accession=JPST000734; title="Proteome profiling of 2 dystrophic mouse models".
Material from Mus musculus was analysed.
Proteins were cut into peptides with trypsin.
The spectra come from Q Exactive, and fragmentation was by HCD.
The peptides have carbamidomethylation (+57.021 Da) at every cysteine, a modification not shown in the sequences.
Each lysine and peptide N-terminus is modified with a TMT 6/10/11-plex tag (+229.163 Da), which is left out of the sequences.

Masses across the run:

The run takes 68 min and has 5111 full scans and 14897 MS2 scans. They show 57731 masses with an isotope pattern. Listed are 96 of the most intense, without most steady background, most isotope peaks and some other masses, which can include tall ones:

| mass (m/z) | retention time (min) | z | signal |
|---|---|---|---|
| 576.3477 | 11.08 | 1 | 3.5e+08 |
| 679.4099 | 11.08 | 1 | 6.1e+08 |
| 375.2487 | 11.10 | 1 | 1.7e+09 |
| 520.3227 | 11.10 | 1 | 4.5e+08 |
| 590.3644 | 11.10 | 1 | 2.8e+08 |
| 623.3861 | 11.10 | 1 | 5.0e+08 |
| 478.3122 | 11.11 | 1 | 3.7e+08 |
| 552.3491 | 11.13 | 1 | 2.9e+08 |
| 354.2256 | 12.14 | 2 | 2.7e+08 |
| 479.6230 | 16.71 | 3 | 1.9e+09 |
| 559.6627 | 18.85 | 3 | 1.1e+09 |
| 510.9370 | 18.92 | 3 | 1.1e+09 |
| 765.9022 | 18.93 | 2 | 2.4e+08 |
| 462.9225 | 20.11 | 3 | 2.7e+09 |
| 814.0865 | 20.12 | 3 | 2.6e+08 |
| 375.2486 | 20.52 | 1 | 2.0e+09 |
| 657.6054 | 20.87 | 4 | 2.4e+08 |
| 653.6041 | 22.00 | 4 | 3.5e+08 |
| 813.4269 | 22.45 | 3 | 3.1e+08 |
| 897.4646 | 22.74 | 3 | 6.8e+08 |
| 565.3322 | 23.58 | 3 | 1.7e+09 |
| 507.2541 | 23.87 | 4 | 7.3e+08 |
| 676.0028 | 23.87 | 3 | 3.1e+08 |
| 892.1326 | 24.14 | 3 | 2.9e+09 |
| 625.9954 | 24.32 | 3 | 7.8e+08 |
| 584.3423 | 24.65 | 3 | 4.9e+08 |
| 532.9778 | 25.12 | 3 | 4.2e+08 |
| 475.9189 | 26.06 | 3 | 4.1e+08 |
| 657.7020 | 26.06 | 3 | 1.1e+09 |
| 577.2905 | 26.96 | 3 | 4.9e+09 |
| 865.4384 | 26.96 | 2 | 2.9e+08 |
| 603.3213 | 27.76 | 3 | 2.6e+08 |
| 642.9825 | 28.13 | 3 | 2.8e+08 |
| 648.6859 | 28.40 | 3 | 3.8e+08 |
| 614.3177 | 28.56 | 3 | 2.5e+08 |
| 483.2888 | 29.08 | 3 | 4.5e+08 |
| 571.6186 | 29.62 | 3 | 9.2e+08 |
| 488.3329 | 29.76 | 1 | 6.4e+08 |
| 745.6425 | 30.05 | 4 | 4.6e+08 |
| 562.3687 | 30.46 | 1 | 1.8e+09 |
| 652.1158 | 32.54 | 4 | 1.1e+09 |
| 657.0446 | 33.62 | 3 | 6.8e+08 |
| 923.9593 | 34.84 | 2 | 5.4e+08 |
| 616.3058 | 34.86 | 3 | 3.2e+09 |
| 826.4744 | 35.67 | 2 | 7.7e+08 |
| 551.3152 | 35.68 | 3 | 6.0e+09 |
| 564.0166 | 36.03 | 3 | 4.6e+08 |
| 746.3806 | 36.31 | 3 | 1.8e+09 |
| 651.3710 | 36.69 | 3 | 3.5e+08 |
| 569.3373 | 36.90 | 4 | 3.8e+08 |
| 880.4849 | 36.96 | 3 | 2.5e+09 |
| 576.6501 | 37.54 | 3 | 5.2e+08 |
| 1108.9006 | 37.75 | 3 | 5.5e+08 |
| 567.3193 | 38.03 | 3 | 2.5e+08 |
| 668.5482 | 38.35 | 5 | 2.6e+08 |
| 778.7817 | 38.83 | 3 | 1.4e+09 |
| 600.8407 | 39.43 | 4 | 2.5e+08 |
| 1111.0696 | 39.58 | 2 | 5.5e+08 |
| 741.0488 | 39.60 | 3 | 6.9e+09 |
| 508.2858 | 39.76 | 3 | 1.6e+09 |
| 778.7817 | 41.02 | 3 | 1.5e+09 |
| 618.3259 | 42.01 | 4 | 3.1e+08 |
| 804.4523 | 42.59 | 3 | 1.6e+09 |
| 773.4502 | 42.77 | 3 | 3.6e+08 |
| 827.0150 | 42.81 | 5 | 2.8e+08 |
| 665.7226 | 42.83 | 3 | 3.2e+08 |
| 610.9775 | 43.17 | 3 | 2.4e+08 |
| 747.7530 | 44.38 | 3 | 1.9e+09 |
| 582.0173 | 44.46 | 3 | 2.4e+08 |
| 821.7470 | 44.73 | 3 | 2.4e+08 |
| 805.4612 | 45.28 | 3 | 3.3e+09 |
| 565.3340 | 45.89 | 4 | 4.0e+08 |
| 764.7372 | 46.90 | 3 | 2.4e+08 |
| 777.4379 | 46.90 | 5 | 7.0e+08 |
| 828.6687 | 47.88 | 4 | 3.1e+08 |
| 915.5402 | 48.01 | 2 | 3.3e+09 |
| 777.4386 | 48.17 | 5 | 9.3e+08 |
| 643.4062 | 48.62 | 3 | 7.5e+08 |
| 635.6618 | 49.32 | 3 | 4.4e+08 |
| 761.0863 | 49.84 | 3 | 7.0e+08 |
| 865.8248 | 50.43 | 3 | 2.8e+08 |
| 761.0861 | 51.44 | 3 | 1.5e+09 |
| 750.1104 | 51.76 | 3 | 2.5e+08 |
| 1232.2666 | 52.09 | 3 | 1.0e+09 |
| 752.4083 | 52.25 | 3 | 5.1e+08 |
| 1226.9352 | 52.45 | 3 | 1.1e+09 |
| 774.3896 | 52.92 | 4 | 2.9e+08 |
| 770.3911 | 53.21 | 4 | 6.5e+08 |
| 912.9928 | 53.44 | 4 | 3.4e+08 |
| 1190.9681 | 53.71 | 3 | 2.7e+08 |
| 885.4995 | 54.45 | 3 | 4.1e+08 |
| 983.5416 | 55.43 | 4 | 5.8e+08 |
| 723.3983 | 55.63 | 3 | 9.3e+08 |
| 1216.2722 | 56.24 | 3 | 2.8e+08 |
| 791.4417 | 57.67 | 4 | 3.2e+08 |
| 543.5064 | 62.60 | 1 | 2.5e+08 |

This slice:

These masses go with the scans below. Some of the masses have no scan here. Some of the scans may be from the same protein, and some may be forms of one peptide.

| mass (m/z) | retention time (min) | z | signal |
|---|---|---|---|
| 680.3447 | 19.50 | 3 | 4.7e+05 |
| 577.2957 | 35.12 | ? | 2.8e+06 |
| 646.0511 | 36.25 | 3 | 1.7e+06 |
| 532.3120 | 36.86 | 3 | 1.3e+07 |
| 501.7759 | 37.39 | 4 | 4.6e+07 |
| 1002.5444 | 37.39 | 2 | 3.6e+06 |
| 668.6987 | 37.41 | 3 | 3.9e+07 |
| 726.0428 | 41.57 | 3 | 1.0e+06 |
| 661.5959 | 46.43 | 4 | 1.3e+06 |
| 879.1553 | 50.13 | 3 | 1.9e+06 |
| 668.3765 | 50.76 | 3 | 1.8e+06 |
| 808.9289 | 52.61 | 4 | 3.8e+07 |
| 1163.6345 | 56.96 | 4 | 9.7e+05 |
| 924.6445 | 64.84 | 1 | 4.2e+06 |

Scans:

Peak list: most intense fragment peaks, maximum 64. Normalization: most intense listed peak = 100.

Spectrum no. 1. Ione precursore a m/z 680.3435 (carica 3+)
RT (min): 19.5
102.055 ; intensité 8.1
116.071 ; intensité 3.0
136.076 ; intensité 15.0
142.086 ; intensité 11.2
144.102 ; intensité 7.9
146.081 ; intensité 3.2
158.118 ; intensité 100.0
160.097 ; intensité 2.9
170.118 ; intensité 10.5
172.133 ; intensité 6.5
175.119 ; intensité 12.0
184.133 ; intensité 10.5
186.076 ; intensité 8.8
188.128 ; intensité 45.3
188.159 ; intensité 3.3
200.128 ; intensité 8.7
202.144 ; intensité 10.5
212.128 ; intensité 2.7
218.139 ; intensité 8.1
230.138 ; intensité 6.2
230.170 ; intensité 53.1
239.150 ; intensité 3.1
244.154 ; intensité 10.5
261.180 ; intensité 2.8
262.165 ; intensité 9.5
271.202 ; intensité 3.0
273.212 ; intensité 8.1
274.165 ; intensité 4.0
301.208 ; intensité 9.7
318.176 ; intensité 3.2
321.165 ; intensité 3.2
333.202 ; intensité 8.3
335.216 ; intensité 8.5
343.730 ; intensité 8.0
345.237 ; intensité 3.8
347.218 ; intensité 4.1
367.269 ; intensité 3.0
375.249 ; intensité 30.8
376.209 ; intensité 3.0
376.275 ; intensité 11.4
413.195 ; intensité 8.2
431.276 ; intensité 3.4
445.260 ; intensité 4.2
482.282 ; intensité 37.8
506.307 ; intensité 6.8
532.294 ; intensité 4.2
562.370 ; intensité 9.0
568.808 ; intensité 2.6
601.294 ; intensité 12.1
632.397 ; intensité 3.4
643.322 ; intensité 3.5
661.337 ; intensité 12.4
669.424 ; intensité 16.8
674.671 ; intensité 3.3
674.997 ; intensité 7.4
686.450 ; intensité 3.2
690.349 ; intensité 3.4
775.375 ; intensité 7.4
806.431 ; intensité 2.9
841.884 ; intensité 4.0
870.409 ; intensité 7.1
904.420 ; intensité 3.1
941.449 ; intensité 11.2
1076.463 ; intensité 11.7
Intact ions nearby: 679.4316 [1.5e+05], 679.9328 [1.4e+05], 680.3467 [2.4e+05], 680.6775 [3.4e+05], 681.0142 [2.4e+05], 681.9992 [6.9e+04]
Fragment assignments:
376.28 y1 +K
686.45 y4 +PGR
343.73 y4^2+
482.28 y6^2+ +YN
301.21 b1 +A
445.26 b3 +SG
532.29 b4 +S
661.34 b5 +E
775.38 b6 +N
904.42 b7 +E
1076.46 b9 +GD
669.42 y4-17
335.22 y4-17^2+
643.32 b5-18
273.21 a1
674.67 p-17^3+
102.06 immonium E
136.08 immonium Y
230.17 cleaved tag
Possible identities:
1) ASGSENEGDYNPGRK: 0.99
Source protein: DNA topoisomerase 2-beta (Top2b, Q64511)

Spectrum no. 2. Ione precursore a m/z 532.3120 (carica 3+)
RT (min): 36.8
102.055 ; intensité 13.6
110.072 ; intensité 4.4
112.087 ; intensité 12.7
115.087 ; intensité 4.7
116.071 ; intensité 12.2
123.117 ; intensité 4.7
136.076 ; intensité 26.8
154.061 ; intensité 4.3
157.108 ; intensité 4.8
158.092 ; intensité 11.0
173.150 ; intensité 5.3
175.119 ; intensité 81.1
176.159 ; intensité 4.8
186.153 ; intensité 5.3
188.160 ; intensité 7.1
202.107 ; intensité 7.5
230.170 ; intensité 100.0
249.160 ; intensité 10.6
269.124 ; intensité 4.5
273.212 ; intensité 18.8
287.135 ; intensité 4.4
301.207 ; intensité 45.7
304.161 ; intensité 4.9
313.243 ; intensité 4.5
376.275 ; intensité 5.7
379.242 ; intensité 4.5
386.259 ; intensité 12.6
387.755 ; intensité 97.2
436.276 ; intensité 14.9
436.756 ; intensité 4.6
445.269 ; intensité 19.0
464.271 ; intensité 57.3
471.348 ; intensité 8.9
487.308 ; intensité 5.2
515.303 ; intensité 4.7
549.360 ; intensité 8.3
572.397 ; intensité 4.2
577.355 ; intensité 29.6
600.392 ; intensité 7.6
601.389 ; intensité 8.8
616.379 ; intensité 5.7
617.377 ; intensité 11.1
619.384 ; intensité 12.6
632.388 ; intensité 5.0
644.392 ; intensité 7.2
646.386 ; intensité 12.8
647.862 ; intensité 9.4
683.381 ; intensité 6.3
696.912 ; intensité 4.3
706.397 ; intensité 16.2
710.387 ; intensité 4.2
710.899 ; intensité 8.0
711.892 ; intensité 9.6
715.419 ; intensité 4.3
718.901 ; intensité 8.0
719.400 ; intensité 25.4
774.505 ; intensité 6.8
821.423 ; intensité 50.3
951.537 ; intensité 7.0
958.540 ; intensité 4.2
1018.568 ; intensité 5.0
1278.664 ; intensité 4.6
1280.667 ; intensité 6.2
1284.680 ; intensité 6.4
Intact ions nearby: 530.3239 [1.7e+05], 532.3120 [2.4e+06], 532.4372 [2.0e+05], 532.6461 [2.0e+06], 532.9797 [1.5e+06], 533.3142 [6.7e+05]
Fragment assignments:
175.12 y1 +R
304.16 y2 +E
774.51 y4 +LK
387.76 y4^2+
445.27 y5^2+ +D
1018.57 y6 +E
647.86 y8^2+ +YI
301.21 b1 +A
464.27 b2 +Y
577.36 b3 +I
706.40 b4 +E
821.42 b5 +D
646.39 b7^2+ +LK
157.11 y1-18
158.09 y1-17
287.14 y2-17
644.39 y3-17
379.24 y4-17^2+
436.76 y5-17^2+
273.21 a1
436.28 a2
549.36 a3
471.35 LK internal
487.31 KE internal
600.39 LKE internal
715.42 EDLK internal
102.06 immonium E
112.09 immonium R-17
136.08 immonium Y
230.17 cleaved tag
Possible identities:
1) AYIEDLKER: 0.99
Source protein: Leucine-rich repeat-containing protein 2 (Lrrc2, Q8VDB8)

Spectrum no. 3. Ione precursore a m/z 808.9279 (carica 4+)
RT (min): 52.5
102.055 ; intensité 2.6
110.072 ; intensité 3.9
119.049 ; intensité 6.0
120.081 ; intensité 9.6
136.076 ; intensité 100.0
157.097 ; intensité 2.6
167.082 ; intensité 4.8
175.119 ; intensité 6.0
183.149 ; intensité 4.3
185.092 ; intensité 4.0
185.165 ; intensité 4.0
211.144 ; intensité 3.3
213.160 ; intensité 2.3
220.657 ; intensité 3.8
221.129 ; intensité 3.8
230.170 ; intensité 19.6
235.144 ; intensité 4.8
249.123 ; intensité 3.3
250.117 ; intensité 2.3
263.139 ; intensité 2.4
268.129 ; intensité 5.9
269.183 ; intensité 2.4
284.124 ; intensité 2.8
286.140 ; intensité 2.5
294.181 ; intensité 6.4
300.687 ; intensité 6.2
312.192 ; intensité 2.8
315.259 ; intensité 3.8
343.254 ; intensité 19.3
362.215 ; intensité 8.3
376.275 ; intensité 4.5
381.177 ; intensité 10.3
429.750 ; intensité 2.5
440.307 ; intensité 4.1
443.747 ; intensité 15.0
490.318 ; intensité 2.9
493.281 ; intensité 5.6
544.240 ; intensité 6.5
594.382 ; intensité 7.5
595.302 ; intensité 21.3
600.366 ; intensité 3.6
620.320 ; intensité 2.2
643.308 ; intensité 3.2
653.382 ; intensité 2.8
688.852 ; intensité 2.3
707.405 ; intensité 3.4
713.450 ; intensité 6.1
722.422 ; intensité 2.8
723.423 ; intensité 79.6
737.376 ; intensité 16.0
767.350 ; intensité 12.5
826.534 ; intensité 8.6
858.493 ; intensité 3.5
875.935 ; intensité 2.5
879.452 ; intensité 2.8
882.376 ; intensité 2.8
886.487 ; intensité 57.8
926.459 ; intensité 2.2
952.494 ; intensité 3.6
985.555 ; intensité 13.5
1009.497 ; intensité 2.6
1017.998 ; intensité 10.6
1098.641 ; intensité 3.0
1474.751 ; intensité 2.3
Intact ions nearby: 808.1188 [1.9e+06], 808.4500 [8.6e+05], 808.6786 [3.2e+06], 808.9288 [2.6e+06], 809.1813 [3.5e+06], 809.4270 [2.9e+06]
Fragment assignments:
175.12 y1 +R
595.30 y4 +FCI
767.35 y6 +GD
882.38 y7 +D
620.32 y8^2+ +K
688.85 y9^2+ +H
737.38 y10^2+ +P
1018.00 y15^2+
343.25 b1 +L
440.31 b2 +P
594.38 b4 +PG
723.42 b5 +E
886.49 b6 +Y
985.56 b7 +V
1098.64 b8 +L
315.26 a1
858.49 a6
157.10 PS-28 internal
167.08 PS-18 internal
185.09 PS internal
185.17 VL-28 internal
213.16 VL internal
221.13 TF-28 internal
235.14 YV-28 internal
249.12 TF internal
263.14 YV internal
268.13 PST-18 internal
284.12 PGE internal
286.14 PST internal
381.18 PPGE internal
544.24 PPGEY internal
643.31 PPGEYV internal
707.41 PHKD internal
879.45 PHKDGD internal
102.06 immonium E
110.07 immonium H
120.08 immonium F
136.08 immonium Y
230.17 cleaved tag
Possible identities:
1) LPPGEYVLVPSTFEPHKDGDFCIR selected as M+1: 0.99
Source protein: Calpain-2 catalytic subunit (Capn2, O08529)

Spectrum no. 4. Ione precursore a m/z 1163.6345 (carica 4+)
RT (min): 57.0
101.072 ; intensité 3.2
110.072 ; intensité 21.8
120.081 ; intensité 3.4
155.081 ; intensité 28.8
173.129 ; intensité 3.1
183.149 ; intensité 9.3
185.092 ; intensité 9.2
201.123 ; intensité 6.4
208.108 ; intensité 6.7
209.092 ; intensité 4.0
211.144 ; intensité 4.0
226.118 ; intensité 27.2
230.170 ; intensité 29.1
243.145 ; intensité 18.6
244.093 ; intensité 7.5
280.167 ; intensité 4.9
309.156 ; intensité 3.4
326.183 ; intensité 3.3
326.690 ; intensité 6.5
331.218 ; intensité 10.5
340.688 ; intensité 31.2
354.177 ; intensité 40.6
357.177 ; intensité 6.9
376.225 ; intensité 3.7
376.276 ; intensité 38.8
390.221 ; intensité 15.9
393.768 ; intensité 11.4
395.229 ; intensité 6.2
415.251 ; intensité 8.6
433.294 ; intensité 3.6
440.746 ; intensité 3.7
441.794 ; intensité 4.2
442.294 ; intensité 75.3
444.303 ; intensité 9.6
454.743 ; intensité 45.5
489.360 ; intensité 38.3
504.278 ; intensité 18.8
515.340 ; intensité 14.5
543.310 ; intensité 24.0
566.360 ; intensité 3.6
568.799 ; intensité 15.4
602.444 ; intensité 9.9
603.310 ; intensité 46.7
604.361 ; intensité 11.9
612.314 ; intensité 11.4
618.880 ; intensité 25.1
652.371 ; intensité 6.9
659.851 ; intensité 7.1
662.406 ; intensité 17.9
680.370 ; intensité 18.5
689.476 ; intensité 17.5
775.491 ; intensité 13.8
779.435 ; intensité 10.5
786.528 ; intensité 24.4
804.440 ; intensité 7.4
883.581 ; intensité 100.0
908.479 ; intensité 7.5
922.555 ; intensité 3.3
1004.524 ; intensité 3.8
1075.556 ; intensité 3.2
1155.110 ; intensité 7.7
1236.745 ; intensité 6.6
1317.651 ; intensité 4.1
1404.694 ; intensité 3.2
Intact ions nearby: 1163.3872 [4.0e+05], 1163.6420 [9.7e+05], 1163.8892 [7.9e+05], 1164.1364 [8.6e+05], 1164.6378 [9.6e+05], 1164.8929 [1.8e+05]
Fragment assignments:
376.28 y1 +K
489.36 y2 +L
602.44 y3 +I
689.48 y4 +S
786.53 y5 +P
393.77 y5^2+
883.58 y6 +P
442.29 y6^2+
1236.75 y10
618.88 y10^2+
415.25 b2 +NA
543.31 b3 +Q
680.37 b4 +H
340.69 b4^2+
779.44 b5 +V
390.22 b5^2+
908.48 b6 +E
454.74 b6^2+
504.28 b7^2+ +V
568.80 b8^2+ +E
612.31 b9^2+ +S
603.31 b9-18^2+
659.85 b10-18^2+
652.37 a4
155.08 PG internal
173.13 SI-28 internal
183.15 IP-28 internal
185.09 PS internal
201.12 SI internal
211.14 IP internal
226.12 QP internal
244.09 QD internal
354.18 PGAQ internal
357.18 IQD internal
395.23 PPSI internal
101.07 immonium Q
110.07 immonium H
230.17 cleaved tag
Possible identities:
1) NAQHVEVESIPLPDM(ox)PHAPSN(deam)ILIQDIPLPGAQPPSILK: 0.60
2) NAQHVEVESIPLPDM(ox)PHAPSNILIQ(deam)DIPLPGAQPPSILK: 0.15
3) NAQHVEVESIPLPDM(ox)PHAPSNILIQDIPLPGAQPPSILK selected as M+1: 0.05
The 1 Da shift has two readings: isotope or deamidation.
Source protein: WW domain-binding protein 11 (Wbp11, Q923D5)

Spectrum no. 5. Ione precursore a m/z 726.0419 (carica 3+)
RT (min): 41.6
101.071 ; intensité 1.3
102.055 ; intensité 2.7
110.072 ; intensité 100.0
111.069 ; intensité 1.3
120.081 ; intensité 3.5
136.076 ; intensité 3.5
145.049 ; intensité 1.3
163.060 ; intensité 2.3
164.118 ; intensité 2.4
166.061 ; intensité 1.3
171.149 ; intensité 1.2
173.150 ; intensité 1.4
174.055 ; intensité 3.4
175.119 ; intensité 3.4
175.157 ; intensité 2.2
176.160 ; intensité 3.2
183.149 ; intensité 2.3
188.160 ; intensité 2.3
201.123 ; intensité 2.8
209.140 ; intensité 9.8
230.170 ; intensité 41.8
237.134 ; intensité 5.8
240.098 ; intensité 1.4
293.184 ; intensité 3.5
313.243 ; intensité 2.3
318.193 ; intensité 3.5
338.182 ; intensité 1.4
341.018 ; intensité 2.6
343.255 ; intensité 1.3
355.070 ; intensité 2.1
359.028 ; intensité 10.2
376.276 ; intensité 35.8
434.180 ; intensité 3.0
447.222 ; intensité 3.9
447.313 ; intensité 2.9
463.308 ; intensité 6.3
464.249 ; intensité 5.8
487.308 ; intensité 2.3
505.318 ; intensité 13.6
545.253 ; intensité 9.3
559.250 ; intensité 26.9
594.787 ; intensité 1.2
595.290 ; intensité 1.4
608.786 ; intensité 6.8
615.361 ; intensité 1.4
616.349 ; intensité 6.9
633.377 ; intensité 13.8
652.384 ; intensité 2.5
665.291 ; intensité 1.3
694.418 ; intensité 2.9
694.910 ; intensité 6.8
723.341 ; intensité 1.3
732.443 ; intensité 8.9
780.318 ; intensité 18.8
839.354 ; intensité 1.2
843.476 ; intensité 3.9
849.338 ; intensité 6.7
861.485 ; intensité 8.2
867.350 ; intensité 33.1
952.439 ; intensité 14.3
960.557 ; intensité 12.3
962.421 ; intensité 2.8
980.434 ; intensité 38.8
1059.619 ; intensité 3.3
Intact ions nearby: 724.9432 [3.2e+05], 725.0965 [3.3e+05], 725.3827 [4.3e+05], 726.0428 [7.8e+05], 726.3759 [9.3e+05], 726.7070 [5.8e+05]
Fragment assignments:
376.28 y1 +K
505.32 y2 +E
633.38 y3 +Q
732.44 y4 +V
861.49 y5 +E
960.56 y6 +V
1059.62 y7 +V
447.22 b2 +GC
665.29 b3 +W(diox)
780.32 b4 +D
867.35 b5 +S
980.43 b6 +I
559.25 b7^2+ +H
608.79 b8^2+ +V
487.31 y2-18
615.36 y3-18
616.35 y3-17
843.48 y5-18
849.34 b5-18
962.42 b6-18
839.35 a5
952.44 a6
201.12 SI internal
209.14 HV-28 internal
237.13 HV internal
338.18 SIH internal
101.07 immonium Q
102.06 immonium E
110.07 immonium H
230.17 cleaved tag
Possible identities:
1) GCW(diox)DSIHVVEVQEK: 0.90
Source protein: F-actin-capping protein subunit beta (Capzb, P47757)

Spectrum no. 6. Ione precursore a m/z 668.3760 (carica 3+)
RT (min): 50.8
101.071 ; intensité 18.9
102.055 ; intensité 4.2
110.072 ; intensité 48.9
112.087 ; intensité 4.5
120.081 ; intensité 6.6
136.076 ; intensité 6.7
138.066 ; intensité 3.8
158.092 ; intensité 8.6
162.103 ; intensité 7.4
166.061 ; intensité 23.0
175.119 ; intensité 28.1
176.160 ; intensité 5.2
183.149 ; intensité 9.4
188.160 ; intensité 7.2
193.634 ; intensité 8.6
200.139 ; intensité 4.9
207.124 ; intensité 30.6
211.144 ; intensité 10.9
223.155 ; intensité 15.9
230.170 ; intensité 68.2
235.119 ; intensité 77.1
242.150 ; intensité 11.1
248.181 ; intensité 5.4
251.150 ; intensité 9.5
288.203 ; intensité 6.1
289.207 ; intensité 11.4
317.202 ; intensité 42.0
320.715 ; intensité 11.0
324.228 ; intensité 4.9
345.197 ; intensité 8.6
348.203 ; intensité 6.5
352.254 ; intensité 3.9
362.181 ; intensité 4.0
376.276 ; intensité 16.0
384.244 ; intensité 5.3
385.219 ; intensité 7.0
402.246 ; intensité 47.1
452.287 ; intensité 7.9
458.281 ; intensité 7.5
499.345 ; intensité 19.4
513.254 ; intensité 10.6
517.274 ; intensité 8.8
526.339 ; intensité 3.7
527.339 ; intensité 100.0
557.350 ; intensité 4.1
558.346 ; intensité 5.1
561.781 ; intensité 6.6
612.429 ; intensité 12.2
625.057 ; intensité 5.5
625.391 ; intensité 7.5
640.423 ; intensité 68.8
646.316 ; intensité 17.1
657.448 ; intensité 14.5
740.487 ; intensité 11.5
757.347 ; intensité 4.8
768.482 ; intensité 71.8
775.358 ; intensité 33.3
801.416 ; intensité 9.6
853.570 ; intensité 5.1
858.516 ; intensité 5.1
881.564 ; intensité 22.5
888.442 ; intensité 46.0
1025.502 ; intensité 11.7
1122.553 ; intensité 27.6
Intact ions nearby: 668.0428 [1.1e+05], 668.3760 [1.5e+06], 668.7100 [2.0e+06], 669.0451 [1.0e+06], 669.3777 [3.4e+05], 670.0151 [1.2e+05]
Fragment assignments:
175.12 y1 +R
288.20 y2 +L
402.25 y3 +N
517.27 y4 +D
646.32 y5 +E
775.36 y6 +E
888.44 y7 +I
1025.50 y8 +H
513.25 y8^2+
1122.55 y9 +P
561.78 y9^2+
317.20 b1 +S
527.34 b3 +PL
640.42 b4 +L
768.48 b5 +Q
881.56 b6 +L
558.35 b8^2+ +PH
158.09 y1-17
385.22 y3-17
757.35 y6-18
289.21 a1
499.35 a3
612.43 a4
740.49 a5
853.57 a6
183.15 PL-28 internal
207.12 PH-28 internal
211.14 PL internal
223.16 HI-28 internal
235.12 PH internal
242.15 LQ internal
251.15 HI internal
324.23 PLL internal
348.20 LPH internal
452.29 PLLQ internal
101.07 immonium Q
102.06 immonium E
110.07 immonium H
112.09 immonium R-17
230.17 cleaved tag
Possible identities:
1) SPLLQLPHIEEDNLR: 0.99
Source protein: Translocation protein SEC63 homolog (Sec63, Q8VHE0)

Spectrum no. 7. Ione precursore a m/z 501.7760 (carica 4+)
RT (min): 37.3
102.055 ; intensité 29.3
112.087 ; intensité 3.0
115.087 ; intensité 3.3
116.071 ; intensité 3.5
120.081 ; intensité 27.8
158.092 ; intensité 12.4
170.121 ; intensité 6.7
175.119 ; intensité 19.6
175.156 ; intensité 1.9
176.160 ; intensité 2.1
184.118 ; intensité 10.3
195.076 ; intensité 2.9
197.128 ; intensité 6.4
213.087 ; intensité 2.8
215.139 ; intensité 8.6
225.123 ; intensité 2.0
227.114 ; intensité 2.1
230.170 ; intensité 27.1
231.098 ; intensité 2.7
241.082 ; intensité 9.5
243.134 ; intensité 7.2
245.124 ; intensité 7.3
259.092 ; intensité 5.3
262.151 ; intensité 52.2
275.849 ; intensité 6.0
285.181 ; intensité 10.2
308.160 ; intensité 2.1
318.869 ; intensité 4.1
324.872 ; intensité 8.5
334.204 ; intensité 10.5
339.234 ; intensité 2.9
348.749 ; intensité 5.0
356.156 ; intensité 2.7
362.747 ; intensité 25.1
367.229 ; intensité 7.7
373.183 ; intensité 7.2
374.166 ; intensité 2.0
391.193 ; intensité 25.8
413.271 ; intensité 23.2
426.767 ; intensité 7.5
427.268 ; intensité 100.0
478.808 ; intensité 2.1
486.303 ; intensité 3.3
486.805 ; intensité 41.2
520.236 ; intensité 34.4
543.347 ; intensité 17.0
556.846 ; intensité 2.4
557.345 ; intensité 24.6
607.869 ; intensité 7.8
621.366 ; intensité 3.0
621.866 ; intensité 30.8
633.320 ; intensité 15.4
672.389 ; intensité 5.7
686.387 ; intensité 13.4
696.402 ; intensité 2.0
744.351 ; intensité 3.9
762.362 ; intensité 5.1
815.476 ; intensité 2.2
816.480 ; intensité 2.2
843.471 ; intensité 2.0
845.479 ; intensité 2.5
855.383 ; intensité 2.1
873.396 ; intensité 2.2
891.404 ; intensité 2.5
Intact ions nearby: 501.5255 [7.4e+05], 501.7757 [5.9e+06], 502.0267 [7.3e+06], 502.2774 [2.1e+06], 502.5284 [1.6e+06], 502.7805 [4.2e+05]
Fragment assignments:
175.12 y1 +R
262.15 y2 +S
391.19 y3 +E
520.24 y4 +E
633.32 y5 +L
762.36 y6 +E
891.40 y7 +E
367.23 b1 +H
184.12 b1^2+
362.75 b2^2+ +K
427.27 b3^2+ +E
285.18 b3^3+
334.20 b4^3+ +F
557.35 b5^2+ +L
621.87 b6^2+ +E
686.39 b7^2+ +E
158.09 y1-17
245.12 y2-17
373.18 y3-18
374.17 y3-17
308.16 y5-18^2+
744.35 y6-18
873.40 y7-18
339.23 a1
215.14 LE-28 internal
225.12 LE-18 internal
231.10 EE-28 internal
241.08 EE-18 internal
243.13 LE internal
259.09 EE internal
102.06 immonium E
112.09 immonium R-17
120.08 immonium F
230.17 cleaved tag
Possible identities:
1) HKEFLEELEESR: 0.99
Source protein: Spectrin beta chain, erythrocytic (Sptb, P15508)

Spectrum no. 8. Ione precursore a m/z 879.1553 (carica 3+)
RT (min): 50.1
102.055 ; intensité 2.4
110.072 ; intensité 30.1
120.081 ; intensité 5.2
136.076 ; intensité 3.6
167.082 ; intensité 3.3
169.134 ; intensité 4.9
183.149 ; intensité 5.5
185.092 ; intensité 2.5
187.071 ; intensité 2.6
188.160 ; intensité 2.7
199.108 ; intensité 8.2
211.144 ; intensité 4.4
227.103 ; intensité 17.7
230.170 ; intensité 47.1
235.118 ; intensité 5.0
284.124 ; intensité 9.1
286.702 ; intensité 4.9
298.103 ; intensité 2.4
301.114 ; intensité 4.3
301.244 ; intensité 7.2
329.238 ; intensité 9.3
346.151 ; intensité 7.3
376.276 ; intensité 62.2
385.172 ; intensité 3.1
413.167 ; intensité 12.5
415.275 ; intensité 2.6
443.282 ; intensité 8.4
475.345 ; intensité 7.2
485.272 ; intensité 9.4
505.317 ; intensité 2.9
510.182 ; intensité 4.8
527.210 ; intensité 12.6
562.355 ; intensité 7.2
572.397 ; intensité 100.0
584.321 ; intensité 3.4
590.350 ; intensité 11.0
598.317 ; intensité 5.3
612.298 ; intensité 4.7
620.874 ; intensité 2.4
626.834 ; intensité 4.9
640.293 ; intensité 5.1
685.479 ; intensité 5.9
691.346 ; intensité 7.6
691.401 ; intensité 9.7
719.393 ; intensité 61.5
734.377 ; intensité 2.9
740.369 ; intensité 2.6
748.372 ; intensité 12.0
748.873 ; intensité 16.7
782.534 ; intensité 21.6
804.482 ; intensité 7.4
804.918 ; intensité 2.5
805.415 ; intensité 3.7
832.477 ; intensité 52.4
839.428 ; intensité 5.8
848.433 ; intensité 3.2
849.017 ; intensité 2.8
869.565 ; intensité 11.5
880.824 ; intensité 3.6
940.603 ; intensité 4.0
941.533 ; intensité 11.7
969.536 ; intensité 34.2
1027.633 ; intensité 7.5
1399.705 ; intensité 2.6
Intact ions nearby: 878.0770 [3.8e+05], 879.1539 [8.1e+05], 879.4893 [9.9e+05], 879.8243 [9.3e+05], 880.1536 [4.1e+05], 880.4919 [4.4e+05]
Fragment assignments:
376.28 y1 +K
475.35 y2 +V
572.40 y3 +P
286.70 y3^2+
685.48 y4 +L
782.53 y5 +P
869.57 y6 +S
940.60 y7 +A
1027.63 y8 +S
329.24 b1 +V
443.28 b2 +N
590.35 b3 +F
719.39 b4 +E
832.48 b5 +I
969.54 b6 +H
485.27 b6^2+
598.32 b8^2+ +PE
626.83 b9^2+ +G
691.35 b10^2+ +E
748.37 b11^2+ +N
804.92 b12^2+ +I
848.43 b13^2+ +S
505.32 y8-18^2+
839.43 b13-18^2+
301.24 a1
562.36 a3
691.40 a4
804.48 a5
167.08 SP-18 internal
183.15 PL-28 internal
185.09 SP internal
187.07 EG internal
199.11 PE-28 internal
211.14 PL internal
227.10 PE internal
235.12 HP internal
284.12 PEG internal
301.11 GEN internal
413.17 PEGE internal
527.21 PEGEN internal
640.29 PEGENI internal
102.06 immonium E
110.07 immonium H
120.08 immonium F
230.17 cleaved tag
748.87 b11^2+ iso1
805.42 b12^2+ iso1
Possible identities:
1) VNFEIHPEGENISASPLPVK: 0.99
Source protein: Neuroblastoma amplified sequence (Nbas, E9Q411)

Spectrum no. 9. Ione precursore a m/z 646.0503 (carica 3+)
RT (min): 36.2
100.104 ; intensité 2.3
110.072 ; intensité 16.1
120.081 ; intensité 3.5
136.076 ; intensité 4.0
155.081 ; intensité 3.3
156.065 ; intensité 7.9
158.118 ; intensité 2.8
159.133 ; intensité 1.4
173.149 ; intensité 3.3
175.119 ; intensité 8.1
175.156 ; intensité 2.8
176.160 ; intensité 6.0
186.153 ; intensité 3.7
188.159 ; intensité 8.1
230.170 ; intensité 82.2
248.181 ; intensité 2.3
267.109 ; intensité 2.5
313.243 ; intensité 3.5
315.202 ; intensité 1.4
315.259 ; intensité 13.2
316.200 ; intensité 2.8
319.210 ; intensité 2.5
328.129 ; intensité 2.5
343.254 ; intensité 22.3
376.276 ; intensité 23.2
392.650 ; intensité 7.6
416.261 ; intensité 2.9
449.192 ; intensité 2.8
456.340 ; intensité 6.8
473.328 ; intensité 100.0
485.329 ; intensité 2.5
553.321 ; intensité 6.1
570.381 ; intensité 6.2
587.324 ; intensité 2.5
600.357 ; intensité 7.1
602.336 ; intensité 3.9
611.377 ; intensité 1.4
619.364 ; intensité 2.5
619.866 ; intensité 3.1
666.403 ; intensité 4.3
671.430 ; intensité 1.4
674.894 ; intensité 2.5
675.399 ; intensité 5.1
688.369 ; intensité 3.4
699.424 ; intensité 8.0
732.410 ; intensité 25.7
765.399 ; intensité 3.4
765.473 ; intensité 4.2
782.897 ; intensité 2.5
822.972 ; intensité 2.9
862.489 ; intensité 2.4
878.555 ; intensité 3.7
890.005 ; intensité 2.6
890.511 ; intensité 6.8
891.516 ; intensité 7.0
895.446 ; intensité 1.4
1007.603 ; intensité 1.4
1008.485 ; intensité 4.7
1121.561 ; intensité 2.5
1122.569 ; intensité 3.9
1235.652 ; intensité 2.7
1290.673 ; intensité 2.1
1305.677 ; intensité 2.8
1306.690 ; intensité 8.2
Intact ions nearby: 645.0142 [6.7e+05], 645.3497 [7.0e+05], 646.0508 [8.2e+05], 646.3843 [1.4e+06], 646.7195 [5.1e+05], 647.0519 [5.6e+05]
Fragment assignments:
376.28 y1 +K
473.33 y2 +P
619.36 y6^2+
343.25 b1 +L
456.34 b2 +I
570.38 b3 +N
699.42 b4 +E
862.49 b5 +Y
674.89 b7^2+ +KE
732.41 b8^2+ +D
315.26 a1
671.43 a4
602.34 KED internal
765.40 YKED internal
136.08 immonium Y
230.17 cleaved tag
619.87 y6^2+ iso1
Possible identities:
1) LINEYKEDPK: 0.99
Source protein: Proteasome adapter and scaffold protein ECM29 (Ecpas, Q6PDI5)

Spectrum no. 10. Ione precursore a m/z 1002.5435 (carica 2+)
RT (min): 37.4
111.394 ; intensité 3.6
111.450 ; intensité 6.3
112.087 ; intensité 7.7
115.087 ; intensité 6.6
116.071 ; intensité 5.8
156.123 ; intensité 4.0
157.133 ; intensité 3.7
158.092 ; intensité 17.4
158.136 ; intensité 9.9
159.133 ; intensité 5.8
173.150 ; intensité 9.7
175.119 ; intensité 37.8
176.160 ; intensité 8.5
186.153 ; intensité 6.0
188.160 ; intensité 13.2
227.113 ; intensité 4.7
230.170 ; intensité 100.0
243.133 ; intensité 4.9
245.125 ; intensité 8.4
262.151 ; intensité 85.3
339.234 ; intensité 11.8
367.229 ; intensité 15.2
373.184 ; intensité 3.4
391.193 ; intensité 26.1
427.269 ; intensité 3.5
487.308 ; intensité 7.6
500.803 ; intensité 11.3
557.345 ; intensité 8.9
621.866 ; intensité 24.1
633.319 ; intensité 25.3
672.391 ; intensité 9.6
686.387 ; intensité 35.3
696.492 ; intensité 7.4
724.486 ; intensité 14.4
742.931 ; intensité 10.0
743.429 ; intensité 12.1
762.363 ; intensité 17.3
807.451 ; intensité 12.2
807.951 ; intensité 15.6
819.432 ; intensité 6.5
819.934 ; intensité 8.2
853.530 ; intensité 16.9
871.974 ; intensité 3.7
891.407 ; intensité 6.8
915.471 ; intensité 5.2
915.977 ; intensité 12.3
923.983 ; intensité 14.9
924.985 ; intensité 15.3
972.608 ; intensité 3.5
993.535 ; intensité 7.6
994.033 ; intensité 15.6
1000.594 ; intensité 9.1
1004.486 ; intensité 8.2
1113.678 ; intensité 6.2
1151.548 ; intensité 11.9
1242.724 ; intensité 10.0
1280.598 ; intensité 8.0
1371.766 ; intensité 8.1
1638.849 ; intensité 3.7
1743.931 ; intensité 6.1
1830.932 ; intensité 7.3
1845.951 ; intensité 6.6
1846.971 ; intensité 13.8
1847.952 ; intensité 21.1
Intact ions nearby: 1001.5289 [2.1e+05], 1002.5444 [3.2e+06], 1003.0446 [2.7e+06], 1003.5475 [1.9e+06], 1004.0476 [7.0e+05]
The same neutral mass as scan 7, in a different charge state and at about the same time. Recurring here: scan 7's b6^2+, b7^2+, y1, y2, y3, y5, y6 and y7.
Fragment assignments:
175.12 y1 +R
262.15 y2 +S
391.19 y3 +E
633.32 y5 +LE
762.36 y6 +E
891.41 y7 +E
1004.49 y8 +L
1151.55 y9 +F
1280.60 y10 +E
819.43 y11^2+ +K
367.23 b1 +H
724.49 b2 +K
853.53 b3 +E
1000.59 b4 +F
1113.68 b5 +L
1242.72 b6 +E
621.87 b6^2+
1371.77 b7 +E
686.39 b7^2+
742.93 b8^2+ +L
807.45 b9^2+ +E
871.97 b10^2+ +E
158.09 y1-17
245.13 y2-17
373.18 y3-18
339.23 a1
696.49 a2
972.61 a4
993.54 p-18^2+
994.03 p-17^2+
243.13 LE internal
487.31 KE internal
112.09 immonium R-17
230.17 cleaved tag
743.43 b8^2+ iso1
807.95 b9^2+ iso1
819.93 y11^2+ iso1
Possible identities:
1) HKEFLEELEESR: 0.99
Source protein: Spectrin beta chain, erythrocytic (Sptb, P15508)

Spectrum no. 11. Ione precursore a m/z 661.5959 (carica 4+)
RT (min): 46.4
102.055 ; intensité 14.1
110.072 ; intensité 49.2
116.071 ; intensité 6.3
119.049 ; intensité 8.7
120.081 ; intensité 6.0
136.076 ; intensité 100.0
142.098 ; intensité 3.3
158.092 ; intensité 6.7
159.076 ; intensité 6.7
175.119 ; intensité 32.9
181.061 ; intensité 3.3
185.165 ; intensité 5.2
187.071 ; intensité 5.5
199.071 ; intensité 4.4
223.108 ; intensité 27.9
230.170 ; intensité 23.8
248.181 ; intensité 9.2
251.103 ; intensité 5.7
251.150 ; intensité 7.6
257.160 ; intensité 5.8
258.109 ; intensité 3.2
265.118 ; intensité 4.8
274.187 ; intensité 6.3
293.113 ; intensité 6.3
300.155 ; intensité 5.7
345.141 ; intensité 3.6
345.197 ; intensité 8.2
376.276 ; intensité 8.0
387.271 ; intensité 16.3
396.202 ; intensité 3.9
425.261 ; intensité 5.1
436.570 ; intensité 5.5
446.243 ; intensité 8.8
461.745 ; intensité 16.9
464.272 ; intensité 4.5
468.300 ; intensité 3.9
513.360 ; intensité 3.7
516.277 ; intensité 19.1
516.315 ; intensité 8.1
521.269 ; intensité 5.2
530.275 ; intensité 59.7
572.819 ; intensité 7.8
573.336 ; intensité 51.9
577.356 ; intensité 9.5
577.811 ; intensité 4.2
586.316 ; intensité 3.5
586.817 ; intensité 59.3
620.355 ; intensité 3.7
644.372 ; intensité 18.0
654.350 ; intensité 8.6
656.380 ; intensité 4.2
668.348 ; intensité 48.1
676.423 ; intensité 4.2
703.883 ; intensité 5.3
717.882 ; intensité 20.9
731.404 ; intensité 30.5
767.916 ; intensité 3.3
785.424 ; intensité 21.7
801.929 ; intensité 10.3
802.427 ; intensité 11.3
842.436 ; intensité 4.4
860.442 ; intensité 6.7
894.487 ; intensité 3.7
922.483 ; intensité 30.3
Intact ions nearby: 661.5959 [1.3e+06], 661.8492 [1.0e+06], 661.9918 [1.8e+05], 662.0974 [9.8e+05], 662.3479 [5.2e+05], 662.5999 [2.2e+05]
Fragment assignments:
175.12 y1 +R
274.19 y2 +V
387.27 y3 +I
516.32 y4 +E
573.34 y5 +G
644.37 y6 +A
731.40 y7 +S
860.44 y8 +E
345.20 b1 +D
446.24 b2 +T
656.38 b4 +PL
785.42 b5 +E
922.48 b6 +H
461.75 b6^2+
530.28 b7^2+ +H
586.82 b8^2+ +L
668.35 b9^2+ +Y
717.88 b10^2+ +V
158.09 y1-17
257.16 y2-17
842.44 y8-18
521.27 b7-18^2+
577.81 b8-18^2+
801.93 b12-18^2+
894.49 a6
159.08 SA internal
187.07 GE internal
223.11 SY-28 internal
251.10 SY internal
251.15 HL internal
258.11 AGE internal
265.12 YE-28 internal
293.11 YE internal
300.16 GEI internal
345.14 ESAG internal
102.06 immonium E
110.07 immonium H
136.08 immonium Y
230.17 cleaved tag
802.43 b12-18^2+ iso1
Possible identities:
1) DTPLEHHLYVVSYESAGEIVR: 0.99
Source protein: Dipeptidyl peptidase 9 (Dpp9, Q8BVG4)

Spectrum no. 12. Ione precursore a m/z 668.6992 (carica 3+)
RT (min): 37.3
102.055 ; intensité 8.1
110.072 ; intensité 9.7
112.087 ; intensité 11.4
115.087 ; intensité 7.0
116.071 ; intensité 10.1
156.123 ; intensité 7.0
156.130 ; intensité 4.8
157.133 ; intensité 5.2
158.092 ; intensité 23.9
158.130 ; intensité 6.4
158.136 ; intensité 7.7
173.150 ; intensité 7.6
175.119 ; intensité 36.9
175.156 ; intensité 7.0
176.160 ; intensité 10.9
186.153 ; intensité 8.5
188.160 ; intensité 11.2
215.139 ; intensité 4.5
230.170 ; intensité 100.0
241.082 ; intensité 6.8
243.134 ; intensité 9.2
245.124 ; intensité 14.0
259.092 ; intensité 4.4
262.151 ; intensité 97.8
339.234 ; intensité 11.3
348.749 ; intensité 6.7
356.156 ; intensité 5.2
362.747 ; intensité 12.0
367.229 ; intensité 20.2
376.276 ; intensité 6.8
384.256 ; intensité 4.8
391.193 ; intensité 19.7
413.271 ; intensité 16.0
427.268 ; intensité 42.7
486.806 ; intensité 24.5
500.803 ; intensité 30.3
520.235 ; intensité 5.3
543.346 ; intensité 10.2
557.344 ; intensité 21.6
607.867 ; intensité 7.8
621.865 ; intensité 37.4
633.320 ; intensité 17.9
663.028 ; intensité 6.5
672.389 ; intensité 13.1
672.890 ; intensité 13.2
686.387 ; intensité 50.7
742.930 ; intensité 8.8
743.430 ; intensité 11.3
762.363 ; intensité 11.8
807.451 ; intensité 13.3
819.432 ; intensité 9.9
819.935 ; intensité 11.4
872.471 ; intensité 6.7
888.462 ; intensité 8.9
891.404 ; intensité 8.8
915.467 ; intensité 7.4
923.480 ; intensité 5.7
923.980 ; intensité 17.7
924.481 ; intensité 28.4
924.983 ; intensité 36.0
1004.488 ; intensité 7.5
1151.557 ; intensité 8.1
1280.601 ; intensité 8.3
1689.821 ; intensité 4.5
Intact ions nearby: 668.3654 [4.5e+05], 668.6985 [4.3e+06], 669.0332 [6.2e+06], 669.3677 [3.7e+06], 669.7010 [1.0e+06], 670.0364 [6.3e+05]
The same neutral mass as scan 7, at another charge and at about the same time. The peaks in common include that scan's b7^2+, y1, y2, y3, y4, y5, y6 and y7.
Fragment assignments:
175.12 y1 +R
262.15 y2 +S
391.19 y3 +E
520.24 y4 +E
633.32 y5 +L
762.36 y6 +E
891.40 y7 +E
1004.49 y8 +L
1151.56 y9 +F
1280.60 y10 +E
819.43 y11^2+ +K
367.23 b1 +H
362.75 b2^2+ +K
427.27 b3^2+ +E
500.80 b4^2+ +F
557.34 b5^2+ +L
621.87 b6^2+ +E
686.39 b7^2+ +E
742.93 b8^2+ +L
807.45 b9^2+ +E
158.09 y1-17
245.12 y2-17
339.23 a1
663.03 p-17^3+
215.14 LE-28 internal
241.08 EE-18 internal
243.13 LE internal
259.09 EE internal
102.06 immonium E
110.07 immonium H
112.09 immonium R-17
230.17 cleaved tag
743.43 b8^2+ iso1
819.94 y11^2+ iso1
Possible identities:
1) HKEFLEELEESR: 0.99
Source protein: Spectrin beta chain, erythrocytic (Sptb, P15508)

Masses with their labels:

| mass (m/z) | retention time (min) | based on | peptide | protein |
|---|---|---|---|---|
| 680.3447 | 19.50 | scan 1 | ASGSENEGDYNPGRK | Top2b |
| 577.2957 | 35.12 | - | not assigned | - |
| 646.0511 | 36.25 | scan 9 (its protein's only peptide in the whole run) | LINEYKEDPK | Ecpas (rests on one peptide) |
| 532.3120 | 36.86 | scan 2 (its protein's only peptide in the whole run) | AYIEDLKER | Lrrc2 (rests on one peptide) |
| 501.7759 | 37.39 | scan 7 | HKEFLEELEESR | Sptb |
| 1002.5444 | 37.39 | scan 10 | HKEFLEELEESR | Sptb |
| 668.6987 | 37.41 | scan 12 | HKEFLEELEESR | Sptb |
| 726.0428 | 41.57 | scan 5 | GCW(diox)DSIHVVEVQEK | Capzb |
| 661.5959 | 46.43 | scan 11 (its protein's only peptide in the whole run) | DTPLEHHLYVVSYESAGEIVR | Dpp9 (rests on one peptide) |
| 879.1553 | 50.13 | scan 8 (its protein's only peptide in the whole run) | VNFEIHPEGENISASPLPVK | Nbas (rests on one peptide) |
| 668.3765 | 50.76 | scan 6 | SPLLQLPHIEEDNLR | Sec63 |
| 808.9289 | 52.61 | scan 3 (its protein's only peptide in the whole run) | LPPGEYVLVPSTFEPHKDGDFCIR selected as M+1 | Capn2 (rests on one peptide) |
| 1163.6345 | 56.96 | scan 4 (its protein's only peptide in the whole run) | NAQHVEVESIPLPDM(ox)PHAPSN(deam)ILIQDIPLPGAQPPSILK (uncertain) | Wbp11 (rests on one peptide) |
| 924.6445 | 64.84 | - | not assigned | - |